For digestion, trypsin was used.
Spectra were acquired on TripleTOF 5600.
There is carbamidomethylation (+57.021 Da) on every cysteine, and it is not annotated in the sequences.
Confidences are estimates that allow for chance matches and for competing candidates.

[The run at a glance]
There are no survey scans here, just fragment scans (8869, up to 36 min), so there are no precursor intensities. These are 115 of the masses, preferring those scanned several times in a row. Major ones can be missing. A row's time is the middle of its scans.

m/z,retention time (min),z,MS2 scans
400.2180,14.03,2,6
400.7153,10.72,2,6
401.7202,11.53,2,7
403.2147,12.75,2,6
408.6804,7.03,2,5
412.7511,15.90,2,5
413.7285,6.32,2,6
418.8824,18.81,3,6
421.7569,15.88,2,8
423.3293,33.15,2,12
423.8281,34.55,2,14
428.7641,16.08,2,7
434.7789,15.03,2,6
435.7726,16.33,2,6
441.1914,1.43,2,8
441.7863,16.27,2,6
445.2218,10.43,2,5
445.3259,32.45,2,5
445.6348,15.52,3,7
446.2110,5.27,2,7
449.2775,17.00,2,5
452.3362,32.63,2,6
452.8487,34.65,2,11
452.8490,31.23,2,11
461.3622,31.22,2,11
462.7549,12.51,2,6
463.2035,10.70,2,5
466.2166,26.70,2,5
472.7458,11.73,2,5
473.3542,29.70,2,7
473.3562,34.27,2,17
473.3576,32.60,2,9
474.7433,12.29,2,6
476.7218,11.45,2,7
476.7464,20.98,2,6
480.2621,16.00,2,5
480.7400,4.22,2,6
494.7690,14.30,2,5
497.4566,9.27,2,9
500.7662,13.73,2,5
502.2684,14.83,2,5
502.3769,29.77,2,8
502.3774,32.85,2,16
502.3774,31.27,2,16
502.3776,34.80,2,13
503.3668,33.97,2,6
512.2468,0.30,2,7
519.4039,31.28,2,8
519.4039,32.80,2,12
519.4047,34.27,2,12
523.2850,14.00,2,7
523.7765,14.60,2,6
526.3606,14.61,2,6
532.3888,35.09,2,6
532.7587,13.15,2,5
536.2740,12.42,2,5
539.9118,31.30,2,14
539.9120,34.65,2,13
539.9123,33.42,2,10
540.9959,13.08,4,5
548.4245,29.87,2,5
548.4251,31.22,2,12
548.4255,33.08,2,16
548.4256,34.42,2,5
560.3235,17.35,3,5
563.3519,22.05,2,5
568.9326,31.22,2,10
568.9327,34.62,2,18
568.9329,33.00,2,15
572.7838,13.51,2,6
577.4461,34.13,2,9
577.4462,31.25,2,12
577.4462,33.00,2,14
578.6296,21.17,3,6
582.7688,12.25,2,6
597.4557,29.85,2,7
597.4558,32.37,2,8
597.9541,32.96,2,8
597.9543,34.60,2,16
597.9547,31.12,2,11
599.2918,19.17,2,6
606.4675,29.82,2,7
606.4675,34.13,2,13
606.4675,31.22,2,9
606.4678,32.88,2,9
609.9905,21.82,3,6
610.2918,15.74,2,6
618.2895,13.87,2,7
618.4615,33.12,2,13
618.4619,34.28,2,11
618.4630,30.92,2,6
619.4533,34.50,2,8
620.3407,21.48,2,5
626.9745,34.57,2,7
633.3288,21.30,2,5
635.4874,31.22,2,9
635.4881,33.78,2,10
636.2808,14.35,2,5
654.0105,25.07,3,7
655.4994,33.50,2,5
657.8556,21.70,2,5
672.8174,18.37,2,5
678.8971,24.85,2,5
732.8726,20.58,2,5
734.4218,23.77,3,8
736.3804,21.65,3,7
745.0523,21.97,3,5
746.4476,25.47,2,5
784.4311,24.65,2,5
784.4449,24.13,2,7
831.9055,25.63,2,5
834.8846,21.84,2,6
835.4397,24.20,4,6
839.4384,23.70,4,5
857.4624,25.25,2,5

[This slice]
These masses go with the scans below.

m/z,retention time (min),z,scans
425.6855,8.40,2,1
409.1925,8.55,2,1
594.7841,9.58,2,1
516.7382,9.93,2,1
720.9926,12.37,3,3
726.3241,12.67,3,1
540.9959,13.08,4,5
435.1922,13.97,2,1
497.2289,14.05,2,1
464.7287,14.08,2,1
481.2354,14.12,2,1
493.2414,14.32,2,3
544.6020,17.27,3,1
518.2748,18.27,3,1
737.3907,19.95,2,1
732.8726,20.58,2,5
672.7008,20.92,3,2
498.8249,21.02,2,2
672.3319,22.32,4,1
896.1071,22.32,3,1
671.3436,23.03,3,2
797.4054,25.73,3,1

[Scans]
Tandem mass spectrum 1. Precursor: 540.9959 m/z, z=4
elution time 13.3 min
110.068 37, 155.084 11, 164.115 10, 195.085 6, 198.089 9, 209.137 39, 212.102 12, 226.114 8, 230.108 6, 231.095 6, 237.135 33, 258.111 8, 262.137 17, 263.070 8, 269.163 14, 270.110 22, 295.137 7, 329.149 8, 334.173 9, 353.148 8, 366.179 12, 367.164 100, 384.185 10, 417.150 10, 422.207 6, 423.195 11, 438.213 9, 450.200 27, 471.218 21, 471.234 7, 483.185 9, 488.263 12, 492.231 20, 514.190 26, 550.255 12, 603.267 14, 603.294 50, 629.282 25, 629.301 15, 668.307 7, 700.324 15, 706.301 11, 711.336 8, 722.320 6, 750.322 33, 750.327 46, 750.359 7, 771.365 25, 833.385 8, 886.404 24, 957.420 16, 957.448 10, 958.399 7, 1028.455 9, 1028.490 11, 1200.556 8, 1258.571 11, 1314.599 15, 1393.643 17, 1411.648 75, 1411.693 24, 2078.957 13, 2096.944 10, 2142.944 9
Possible peptides: {"HVPPGDM[Oxidation]PGGTAAADAAHTEDK": "99%"}
Fragment annotation:
110.068 imm(H)
209.137 a2
212.102 internal-PGG
237.135 b2
258.111 internal-AAD
262.137 y2
263.070 internal-DM[Oxidation]
270.110 internal-PGD
329.149 internal-AAAD
367.164 internal-PPGD
471.218 y15+++
483.185 internal-HTED
488.263 b5
492.231 y4
550.255 y11++
603.294 b6
629.282 y5
700.324 y6
722.320 b16-H2O++
750.322 b7
771.365 y7
886.404 y8
957.420 y9
1028.455 y10
1200.556 y12
1314.599 y14
1393.643 y15-H2O
1411.648 y15

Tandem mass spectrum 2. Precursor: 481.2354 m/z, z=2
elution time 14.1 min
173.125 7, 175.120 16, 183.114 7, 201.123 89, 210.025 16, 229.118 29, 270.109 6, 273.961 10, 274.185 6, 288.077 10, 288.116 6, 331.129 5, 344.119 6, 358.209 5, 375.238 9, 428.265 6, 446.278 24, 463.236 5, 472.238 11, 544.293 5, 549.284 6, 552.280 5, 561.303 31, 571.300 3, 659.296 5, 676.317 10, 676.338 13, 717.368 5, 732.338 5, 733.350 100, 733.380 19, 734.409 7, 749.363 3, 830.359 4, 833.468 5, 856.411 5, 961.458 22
Possible peptides: {"DLGDDATVR": "90%"}
Fragment annotation:
175.120 y1
201.123 a2
229.118 b2
274.185 y2
358.209 y3-NH3
375.238 y3
428.265 y4-H2O
446.278 y4
472.238 parent-H2O++
561.303 y5
659.296 y6-NH3
676.317 y6
733.350 y7
961.458 parent

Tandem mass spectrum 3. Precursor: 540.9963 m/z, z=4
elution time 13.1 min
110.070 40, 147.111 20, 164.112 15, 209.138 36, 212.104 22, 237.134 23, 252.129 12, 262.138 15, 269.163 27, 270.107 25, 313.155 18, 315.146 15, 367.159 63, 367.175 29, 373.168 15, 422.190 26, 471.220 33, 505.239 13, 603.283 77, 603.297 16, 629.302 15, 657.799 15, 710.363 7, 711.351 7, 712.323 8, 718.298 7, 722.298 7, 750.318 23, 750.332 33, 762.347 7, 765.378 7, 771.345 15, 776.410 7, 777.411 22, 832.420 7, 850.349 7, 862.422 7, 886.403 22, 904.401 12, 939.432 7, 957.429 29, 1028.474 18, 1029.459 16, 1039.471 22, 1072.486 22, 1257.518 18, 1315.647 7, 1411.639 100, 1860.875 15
The same precursor as scan 1 and at about the same time. Shared peaks include that scan's b6, b7, y2, y8, y9, y10, y15 and y15+++.
Possible peptides: {"HVPPGDM[Oxidation]PGGTAAADAAHTEDK": "99%"}
Fragment annotation:
110.070 imm(H)
147.111 y1
209.138 a2
212.104 internal-PGG
237.134 b2
262.138 y2
270.107 internal-PGD
315.146 y5++
367.159 internal-PPGD
367.175 y11+++
373.168 y3-H2O
471.220 y15+++
603.283 b6
657.799 y14++
750.318 b7
771.345 y16-NH3++
886.403 y8
904.401 b9
939.432 y9-H2O
957.429 y9
1028.474 y10
1411.639 y15

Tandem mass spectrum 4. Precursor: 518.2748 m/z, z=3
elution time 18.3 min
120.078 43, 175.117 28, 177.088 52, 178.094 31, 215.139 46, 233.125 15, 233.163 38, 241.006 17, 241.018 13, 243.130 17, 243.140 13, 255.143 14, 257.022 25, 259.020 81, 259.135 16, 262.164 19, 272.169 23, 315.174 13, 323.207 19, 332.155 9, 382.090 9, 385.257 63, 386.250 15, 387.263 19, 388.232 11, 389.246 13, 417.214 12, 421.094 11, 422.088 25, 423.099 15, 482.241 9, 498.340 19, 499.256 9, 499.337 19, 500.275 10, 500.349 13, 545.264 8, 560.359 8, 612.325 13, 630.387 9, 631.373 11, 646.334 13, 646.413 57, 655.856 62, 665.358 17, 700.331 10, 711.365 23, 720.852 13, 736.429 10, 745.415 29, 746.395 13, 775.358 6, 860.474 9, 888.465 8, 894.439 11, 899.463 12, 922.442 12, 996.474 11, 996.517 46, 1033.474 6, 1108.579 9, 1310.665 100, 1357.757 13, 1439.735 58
Possible peptides: {"LESARPYAFEITR": "99%"}
Fragment annotation:
120.078 imm(F)
175.117 y1
215.139 a2
243.130 b2
259.135 y2-NH3
315.174 internal-SAR
389.246 y3
500.275 y4-H2O
612.325 y10++
655.856 y11++
665.358 y5
711.365 y12-H2O++
888.465 b8
899.463 y7
996.517 y8
1310.665 y11
1439.735 y12

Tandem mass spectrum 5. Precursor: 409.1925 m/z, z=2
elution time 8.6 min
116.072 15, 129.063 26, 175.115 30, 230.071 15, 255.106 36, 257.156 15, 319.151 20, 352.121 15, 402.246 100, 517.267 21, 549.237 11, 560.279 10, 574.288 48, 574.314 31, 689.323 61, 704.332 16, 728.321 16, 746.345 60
Possible peptides: {"AGDGDGAVR": "99%"}
Fragment annotation:
402.246 y4
517.267 y5
574.288 y6
689.323 y7
728.321 y8-H2O
746.345 y8

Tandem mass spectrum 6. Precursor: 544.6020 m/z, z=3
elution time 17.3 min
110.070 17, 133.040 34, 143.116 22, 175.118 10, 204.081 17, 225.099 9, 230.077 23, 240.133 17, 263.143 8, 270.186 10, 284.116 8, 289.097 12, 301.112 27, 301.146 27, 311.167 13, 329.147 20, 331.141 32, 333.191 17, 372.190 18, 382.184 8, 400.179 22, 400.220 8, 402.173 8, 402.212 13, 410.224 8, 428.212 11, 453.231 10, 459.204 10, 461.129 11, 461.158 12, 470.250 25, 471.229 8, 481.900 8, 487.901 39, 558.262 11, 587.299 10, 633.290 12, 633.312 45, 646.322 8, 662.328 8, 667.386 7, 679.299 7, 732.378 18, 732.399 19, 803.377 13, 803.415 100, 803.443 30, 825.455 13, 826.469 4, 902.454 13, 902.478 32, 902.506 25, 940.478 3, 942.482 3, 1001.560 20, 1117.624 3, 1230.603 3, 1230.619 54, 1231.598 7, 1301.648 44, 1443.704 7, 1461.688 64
Possible peptides: {"GLCAGGDVVAVYHSAR": "99%"}
Fragment annotation:
110.070 imm(H)
143.116 a2
175.118 y1
225.099 internal-HS
230.077 internal-GGD
289.097 internal-CAG
301.112 internal-AGGD
329.147 internal-GGDV
331.141 b3
333.191 y3
402.173 b4
402.212 y7++
459.204 b5
470.250 y4
487.901 y14+++
587.299 y11++
633.312 y5
732.378 y6
803.415 y7
902.478 y8
1001.560 y9
1230.619 y12
1301.648 y13
1443.704 y14-H2O
1461.688 y14

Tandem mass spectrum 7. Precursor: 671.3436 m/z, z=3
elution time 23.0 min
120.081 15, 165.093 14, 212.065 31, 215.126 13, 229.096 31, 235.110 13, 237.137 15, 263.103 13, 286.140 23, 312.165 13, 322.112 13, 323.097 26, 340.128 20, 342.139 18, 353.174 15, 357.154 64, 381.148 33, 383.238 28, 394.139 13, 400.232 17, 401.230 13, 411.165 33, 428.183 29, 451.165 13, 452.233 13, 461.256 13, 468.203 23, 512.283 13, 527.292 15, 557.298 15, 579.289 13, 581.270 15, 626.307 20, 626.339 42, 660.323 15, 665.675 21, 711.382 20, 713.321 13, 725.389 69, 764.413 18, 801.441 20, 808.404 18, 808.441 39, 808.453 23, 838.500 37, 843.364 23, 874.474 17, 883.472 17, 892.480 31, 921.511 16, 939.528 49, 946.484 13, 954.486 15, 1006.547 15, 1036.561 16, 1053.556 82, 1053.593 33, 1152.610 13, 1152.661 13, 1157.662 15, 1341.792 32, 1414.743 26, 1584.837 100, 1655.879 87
Possible peptides: {"NNQAGIDFVNTLVNEHVK": "99%"}
Fragment annotation:
120.081 imm(F)
212.065 b2-NH3
229.096 b2
235.110 internal-DF-CO
237.137 internal-HV
263.103 internal-DF
286.140 internal-GID
340.128 b3-NH3
357.154 b3
383.238 y3
411.165 b4-NH3
428.183 b4
461.256 y8-H2O++
512.283 y4
527.292 y9++
581.270 b6-NH3
665.675 parent-NH3+++
713.321 b7
725.389 y6
764.413 y13++
843.364 b8-NH3
883.472 y16-H2O++
892.480 y16++
921.511 y8-H2O
939.528 y8
1036.561 y9-NH3
1053.556 y9
1414.743 y12
1584.837 y14
1655.879 y15

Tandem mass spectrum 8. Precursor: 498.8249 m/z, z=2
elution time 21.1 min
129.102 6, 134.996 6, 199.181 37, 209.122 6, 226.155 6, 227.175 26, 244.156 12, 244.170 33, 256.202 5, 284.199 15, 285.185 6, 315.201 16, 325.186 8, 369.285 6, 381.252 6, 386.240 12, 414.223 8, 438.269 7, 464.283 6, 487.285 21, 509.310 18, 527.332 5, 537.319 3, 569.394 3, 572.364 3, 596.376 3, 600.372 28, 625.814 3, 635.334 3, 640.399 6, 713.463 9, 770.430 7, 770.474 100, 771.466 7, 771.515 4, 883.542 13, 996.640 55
Possible peptides: {"ILGLLTAAPK": "99%"}
Fragment annotation:
129.102 y1-H2O
199.181 a2
226.155 y2-H2O
227.175 b2
244.170 y2
256.202 a3
284.199 b3
315.201 y3
386.240 y4
487.285 y5
600.372 y6
713.463 y7
770.474 y8
996.640 parent

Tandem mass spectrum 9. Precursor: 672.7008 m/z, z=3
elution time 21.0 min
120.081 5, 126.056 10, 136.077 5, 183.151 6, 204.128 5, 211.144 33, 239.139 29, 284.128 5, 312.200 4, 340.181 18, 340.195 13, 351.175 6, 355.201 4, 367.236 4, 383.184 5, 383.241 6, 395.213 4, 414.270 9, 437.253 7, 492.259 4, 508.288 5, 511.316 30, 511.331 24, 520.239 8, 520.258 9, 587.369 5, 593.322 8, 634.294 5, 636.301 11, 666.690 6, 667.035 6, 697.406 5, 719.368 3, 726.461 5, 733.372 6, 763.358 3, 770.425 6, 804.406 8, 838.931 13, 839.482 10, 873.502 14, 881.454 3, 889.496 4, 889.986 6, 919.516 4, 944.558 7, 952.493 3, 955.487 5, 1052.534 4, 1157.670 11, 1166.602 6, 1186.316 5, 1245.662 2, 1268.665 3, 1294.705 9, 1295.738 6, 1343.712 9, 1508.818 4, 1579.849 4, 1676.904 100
Possible peptides: not identified

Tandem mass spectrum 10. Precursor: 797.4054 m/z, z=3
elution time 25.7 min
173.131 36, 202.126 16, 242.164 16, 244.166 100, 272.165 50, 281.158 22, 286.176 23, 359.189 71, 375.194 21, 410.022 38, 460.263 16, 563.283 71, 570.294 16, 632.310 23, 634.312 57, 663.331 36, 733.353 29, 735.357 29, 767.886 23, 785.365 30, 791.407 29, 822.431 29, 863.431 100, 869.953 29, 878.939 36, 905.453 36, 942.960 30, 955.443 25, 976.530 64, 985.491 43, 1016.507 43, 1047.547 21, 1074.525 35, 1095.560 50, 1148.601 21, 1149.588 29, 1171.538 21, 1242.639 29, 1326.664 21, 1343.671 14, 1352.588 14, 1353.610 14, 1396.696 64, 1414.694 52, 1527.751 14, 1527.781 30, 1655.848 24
Possible peptides: {"TVAVDLRDDWATALQTAGFDPK": "99%"}
Fragment annotation:
173.131 a2
244.166 y2
272.165 b3
286.176 internal-TAL
359.189 y3
563.283 y5
634.312 y6
663.331 b12-H2O++
735.357 y7
791.407 parent-H2O+++
863.431 y8
869.953 b16-H2O++
878.939 b16++
905.453 b17-H2O++
942.960 b18++
985.491 b9
1016.507 b19++
1047.547 y10
1095.560 y20++
1148.601 y11
1343.671 b12
1396.696 b13-H2O
1414.694 b13
1527.781 b14
1655.848 b15

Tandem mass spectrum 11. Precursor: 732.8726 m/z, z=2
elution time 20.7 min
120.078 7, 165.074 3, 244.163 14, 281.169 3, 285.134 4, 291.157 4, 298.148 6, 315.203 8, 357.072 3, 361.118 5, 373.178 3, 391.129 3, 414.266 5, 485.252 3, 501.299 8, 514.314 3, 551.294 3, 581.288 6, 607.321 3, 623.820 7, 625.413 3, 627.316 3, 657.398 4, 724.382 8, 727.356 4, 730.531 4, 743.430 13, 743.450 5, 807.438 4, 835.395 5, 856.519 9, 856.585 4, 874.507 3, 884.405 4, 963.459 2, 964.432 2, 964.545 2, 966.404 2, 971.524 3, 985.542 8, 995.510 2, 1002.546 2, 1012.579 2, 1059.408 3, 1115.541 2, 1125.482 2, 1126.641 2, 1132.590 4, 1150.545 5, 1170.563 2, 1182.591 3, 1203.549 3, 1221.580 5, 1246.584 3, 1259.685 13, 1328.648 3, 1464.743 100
Possible peptides: {"FANM[Oxidation]ELLESVAPK": "99%"}
Fragment annotation:
120.078 imm(F)
244.163 y2
315.203 y3
391.129 internal-NM[Oxidation]E
414.266 y4
501.299 y5
623.820 y11++
743.430 y7
835.395 b7
856.519 y8
964.432 b8
985.542 y9
1132.590 y10
1150.545 b10
1203.549 b11-H2O
1221.580 b11
1464.743 parent

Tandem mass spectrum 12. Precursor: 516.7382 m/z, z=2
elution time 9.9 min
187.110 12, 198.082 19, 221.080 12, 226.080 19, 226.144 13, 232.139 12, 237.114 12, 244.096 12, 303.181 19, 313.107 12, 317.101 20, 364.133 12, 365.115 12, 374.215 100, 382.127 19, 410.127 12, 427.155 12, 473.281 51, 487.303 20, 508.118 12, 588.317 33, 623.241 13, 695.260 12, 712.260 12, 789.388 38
Possible peptides: {"ENSNDVAAGR": "99%"}
Fragment annotation:
226.080 b2-H2O
232.139 y2
244.096 b2
303.181 y3
374.215 y4
427.155 b4-H2O
473.281 y5
588.317 y6
789.388 y8

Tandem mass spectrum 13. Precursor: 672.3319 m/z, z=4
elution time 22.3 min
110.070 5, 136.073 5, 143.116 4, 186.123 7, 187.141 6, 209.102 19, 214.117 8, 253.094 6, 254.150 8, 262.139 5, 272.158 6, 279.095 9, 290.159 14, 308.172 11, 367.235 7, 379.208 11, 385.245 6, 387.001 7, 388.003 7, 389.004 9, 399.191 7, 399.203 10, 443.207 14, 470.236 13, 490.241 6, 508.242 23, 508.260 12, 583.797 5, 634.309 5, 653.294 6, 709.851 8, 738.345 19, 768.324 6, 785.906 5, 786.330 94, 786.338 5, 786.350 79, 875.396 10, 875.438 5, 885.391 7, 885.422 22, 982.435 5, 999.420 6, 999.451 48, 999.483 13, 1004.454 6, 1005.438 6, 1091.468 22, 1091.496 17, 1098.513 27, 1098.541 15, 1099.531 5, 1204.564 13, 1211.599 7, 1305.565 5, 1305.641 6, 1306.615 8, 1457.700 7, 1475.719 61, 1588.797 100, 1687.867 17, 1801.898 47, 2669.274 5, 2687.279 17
Possible peptides: {"HAVAEYDVNVIGLTLSENQYAHDK": "99%"}
Fragment annotation:
110.070 imm(H)
136.073 imm(Y)
186.123 internal-VN-CO
209.102 b2
214.117 internal-VN
253.094 internal-HD
254.150 internal-GLT-H2O
262.139 y2
272.158 internal-GLT
279.095 internal-YD
290.159 b3-H2O
308.172 b3
379.208 b4
385.245 internal-IGLT
399.203 y3
443.207 b8++
470.236 y4
490.241 b5-H2O
508.260 b5
653.294 y11++
709.851 y12++
768.324 b7-H2O
785.906 y14-H2O++
786.338 b7
875.396 y7
885.422 b8
982.435 b9-NH3
999.451 b9
999.483 y18-H2O++
1004.454 y8
1091.468 y9
1098.513 b10
1204.564 y10
1211.599 b11
1457.700 y13-H2O
1475.719 y13
1588.797 y14
1687.867 y15
1801.898 y16

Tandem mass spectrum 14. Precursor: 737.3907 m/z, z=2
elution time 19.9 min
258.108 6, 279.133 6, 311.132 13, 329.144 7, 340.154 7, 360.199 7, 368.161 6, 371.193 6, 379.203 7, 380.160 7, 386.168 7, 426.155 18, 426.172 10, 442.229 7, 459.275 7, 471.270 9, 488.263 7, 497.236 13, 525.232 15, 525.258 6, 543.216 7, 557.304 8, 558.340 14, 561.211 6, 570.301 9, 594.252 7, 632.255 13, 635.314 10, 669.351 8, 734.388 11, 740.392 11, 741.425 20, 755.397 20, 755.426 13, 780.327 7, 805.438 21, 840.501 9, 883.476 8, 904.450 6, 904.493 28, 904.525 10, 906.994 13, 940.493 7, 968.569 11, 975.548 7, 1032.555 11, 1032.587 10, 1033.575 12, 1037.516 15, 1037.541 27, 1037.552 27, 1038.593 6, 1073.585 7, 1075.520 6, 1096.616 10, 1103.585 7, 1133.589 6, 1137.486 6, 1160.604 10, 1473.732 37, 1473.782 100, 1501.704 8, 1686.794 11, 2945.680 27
Possible peptides: {"IAEGAGAVAVM[Oxidation]ALER": "99%"}
Fragment annotation:
371.193 b4
442.229 b5
488.263 y9++
635.314 y5
669.351 b8
734.388 y6
740.392 b9
741.425 y7-CH4SO
805.438 y7
904.493 y8
975.548 y9
1032.555 y10
1096.616 y12-CH4SO
1103.585 y11
1160.604 y12

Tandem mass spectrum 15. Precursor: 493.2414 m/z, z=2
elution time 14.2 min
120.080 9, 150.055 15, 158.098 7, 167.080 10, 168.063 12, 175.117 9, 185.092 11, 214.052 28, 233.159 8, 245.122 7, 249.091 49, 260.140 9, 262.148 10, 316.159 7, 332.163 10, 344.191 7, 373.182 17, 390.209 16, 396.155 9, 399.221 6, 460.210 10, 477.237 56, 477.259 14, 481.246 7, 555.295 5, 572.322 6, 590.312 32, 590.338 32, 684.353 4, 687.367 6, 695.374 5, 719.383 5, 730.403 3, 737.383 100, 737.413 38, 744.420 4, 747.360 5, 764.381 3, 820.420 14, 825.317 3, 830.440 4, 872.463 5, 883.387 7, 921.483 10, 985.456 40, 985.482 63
Possible peptides: {"TM[Oxidation]FISGASR": "99%"}
Fragment annotation:
120.080 imm(F)
175.117 y1
185.092 b2-CH4SO
245.122 y2-NH3
249.091 b2
262.148 y2
316.159 y3-NH3
373.182 y4-NH3
390.209 y4
396.155 b3
460.210 y5-NH3
477.237 y5
590.312 y6
719.383 y7-H2O
737.383 y7
747.360 b8-CH4SO
820.420 y8-CH4SO

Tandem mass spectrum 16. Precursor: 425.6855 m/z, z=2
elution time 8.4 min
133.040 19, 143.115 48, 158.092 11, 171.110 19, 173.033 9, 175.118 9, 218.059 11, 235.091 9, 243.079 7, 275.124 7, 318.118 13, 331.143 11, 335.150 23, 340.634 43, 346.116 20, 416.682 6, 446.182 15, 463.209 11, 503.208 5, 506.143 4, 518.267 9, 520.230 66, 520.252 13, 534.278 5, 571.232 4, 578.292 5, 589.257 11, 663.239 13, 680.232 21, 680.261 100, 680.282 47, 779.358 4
Possible peptides: {"AVCGQCR": "99%"}
Fragment annotation:
158.092 y1-NH3
175.118 y1
218.059 internal-CG
331.143 b3
335.150 y2
340.634 y5++
346.116 internal-CGQ
416.682 parent-H2O++
446.182 y3-NH3
463.209 y3
503.208 y4-NH3
520.230 y4
663.239 y5-NH3
680.261 y5

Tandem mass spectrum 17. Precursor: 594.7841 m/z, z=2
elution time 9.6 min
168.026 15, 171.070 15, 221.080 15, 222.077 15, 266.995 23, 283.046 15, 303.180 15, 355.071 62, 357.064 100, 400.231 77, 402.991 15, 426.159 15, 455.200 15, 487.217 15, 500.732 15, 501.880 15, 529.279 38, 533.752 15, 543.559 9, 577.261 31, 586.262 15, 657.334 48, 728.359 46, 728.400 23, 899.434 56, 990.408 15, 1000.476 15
Possible peptides: {"STTGNAQEPAGR": "99%"}
Fragment annotation:
303.180 y3
400.231 y4
529.279 y5
586.262 parent-NH3++
657.334 y6
728.359 y7
899.434 y9
1000.476 y10

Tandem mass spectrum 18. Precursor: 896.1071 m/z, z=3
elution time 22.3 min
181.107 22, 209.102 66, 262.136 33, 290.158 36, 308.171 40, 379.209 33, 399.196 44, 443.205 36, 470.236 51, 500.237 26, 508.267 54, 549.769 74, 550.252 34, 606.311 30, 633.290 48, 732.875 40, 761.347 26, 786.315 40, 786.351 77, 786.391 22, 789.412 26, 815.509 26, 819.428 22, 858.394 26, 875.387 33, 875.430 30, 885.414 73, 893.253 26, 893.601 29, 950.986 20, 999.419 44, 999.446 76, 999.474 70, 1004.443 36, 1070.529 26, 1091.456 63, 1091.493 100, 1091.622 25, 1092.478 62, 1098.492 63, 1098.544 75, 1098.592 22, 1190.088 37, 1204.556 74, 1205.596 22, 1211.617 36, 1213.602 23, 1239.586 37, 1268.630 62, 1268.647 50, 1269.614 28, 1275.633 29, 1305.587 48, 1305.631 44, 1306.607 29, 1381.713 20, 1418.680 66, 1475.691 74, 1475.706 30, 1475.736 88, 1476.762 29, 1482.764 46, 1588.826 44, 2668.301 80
The same neutral mass as scan 13, at another charge and at about the same time. The peaks in common include that scan's y2, y3, y4, y7, y8, y10, y13 and y14.
Possible peptides: {"HAVAEYDVNVIGLTLSENQYAHDK": "99%"}
Fragment annotation:
181.107 a2
209.102 b2
262.136 y2
290.158 b3-H2O
308.171 b3
379.209 b4
399.196 y3
443.205 b8++
470.236 y4
500.237 b9++
549.769 b10++
606.311 b11++
633.290 y5
732.875 b14-H2O++
761.347 y6
786.351 b7
786.391 y14-NH3++
789.412 b15-H2O++
875.387 y7
885.414 b8
950.986 y17++
999.446 b9
1004.443 y8
1091.493 y9
1190.088 y21++
1204.556 y10
1211.617 b11
1268.630 b12
1305.587 y11
1381.713 b13
1418.680 y12
1475.706 y13
1482.764 b14
1588.826 y14

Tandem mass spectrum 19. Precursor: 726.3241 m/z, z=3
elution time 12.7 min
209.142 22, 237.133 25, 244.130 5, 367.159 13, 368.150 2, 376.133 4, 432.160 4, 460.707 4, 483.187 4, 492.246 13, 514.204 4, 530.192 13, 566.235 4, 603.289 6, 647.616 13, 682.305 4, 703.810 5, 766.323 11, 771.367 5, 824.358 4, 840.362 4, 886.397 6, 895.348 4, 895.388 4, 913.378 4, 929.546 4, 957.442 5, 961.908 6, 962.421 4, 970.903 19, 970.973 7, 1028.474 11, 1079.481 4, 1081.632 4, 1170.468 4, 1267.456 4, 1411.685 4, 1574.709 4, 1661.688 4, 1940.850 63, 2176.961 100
Possible peptides: {"HVPPGDM[Dioxidation]PGGTAAADAAHTEDK": "40%"}
Fragment annotation:
209.142 a2
237.133 b2
244.130 y2-H2O
460.707 b9++
483.187 internal-HTED
530.192 internal-PPGDM[Dioxidation]
603.289 b6
647.616 y20+++
703.810 b15++
766.323 b7
771.367 y7
886.397 y8
913.378 y19-H2O++
957.442 y9
961.908 y20-H2O++
962.421 y20-NH3++
1028.474 y10
1574.709 y16
1940.850 y20
2176.961 parent

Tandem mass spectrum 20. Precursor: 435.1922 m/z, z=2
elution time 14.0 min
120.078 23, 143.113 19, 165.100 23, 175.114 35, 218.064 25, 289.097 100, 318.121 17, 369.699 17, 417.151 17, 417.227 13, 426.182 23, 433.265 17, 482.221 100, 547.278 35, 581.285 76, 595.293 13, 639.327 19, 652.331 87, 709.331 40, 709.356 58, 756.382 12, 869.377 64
Possible peptides: {"CGAVFCR": "99%"}
Fragment annotation:
120.078 imm(F)
218.064 b2
289.097 b3
318.121 y2-NH3
426.182 parent-H2O++
482.221 y3
581.285 y4
652.331 y5
709.356 y6
869.377 parent

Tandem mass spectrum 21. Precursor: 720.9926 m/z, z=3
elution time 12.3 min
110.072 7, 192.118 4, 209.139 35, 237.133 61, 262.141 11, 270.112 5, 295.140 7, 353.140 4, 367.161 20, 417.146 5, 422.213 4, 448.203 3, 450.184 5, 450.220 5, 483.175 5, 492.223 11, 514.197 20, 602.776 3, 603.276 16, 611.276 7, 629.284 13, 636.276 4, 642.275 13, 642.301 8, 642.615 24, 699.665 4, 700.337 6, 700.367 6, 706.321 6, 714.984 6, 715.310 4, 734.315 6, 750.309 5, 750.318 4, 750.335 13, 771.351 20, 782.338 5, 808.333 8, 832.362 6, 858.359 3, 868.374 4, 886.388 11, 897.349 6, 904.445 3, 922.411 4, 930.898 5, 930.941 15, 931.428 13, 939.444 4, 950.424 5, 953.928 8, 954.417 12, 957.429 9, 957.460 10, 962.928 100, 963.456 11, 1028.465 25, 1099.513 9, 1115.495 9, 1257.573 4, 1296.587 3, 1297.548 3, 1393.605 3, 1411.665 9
Same neutral mass as scan 3, in a different charge state. Recurring here: scan 3's b2, b7, y2, y8, y9, y10 and y15.
Possible peptides: {"HVPPGDM[Oxidation]PGGTAAADAAHTEDK": "99%"}
Fragment annotation:
110.072 imm(H)
209.139 a2
237.133 b2
262.141 y2
367.161 internal-PPGD
417.146 internal-PGDM[Oxidation]
492.223 y4
514.197 internal-PPGDM[Oxidation]
602.776 b13++
611.276 y5-H2O
629.284 y5
699.665 parent-CH4SO+++
700.337 y6
706.321 y15++
714.984 parent-H2O+++
715.310 parent-NH3+++
750.318 b7
771.351 y7
868.374 y8-H2O
886.388 y8
950.424 b20++
953.928 y20-H2O++
954.417 y20-NH3++
957.429 y9
962.928 y20++
1028.465 y10
1099.513 y11
1115.495 b12-H2O
1257.573 y13
1296.587 y14-H2O
1297.548 y14-NH3
1411.665 y15

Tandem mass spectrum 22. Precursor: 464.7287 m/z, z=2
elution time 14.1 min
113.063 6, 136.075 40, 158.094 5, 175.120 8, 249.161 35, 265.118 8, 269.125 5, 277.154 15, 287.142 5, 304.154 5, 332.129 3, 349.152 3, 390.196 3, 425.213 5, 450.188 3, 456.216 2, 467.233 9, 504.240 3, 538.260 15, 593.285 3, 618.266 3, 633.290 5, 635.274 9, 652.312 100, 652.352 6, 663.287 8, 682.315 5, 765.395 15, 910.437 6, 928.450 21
Possible peptides: {"YINAYER": "99%"}
Fragment annotation:
136.075 imm(Y)
158.094 y1-NH3
175.120 y1
249.161 a2
277.154 b2
287.142 y2-NH3
349.152 internal-NAY
456.216 parent-NH3++
467.233 y3
538.260 y4
635.274 y5-NH3
652.312 y5
765.395 y6

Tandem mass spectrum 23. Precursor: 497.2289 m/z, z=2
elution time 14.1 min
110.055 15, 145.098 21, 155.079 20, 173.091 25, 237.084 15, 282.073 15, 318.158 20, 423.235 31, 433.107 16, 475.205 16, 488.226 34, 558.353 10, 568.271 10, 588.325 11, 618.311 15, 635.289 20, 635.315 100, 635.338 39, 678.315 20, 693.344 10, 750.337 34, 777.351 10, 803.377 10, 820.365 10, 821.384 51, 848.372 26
Possible peptides: {"ATADPDTFR": "90%"}
Fragment annotation:
145.098 a2
155.079 b2-H2O
173.091 b2
318.158 y5++
423.235 y3
488.226 parent-H2O++
635.315 y5
750.337 y6
803.377 y7-H2O
821.384 y7

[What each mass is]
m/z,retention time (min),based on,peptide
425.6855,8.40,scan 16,AVCGQCR
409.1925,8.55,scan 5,AGDGDGAVR
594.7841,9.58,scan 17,STTGNAQEPAGR
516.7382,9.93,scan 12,ENSNDVAAGR
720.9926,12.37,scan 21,HVPPGDM[Oxidation]PGGTAAADAAHTEDK
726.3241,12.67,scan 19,HVPPGDM[Dioxidation]PGGTAAADAAHTEDK (only a guess)
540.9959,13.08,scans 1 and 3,HVPPGDM[Oxidation]PGGTAAADAAHTEDK
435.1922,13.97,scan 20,CGAVFCR
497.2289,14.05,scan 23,ATADPDTFR
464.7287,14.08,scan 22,YINAYER
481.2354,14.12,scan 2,DLGDDATVR
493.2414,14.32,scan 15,TM[Oxidation]FISGASR
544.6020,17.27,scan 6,GLCAGGDVVAVYHSAR
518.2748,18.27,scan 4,LESARPYAFEITR
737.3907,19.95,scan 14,IAEGAGAVAVM[Oxidation]ALER
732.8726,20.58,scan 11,FANM[Oxidation]ELLESVAPK
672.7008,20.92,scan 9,no label
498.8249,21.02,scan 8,ILGLLTAAPK
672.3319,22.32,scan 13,HAVAEYDVNVIGLTLSENQYAHDK
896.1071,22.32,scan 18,HAVAEYDVNVIGLTLSENQYAHDK
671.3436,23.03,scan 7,NNQAGIDFVNTLVNEHVK
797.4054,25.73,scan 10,TVAVDLRDDWATALQTAGFDPK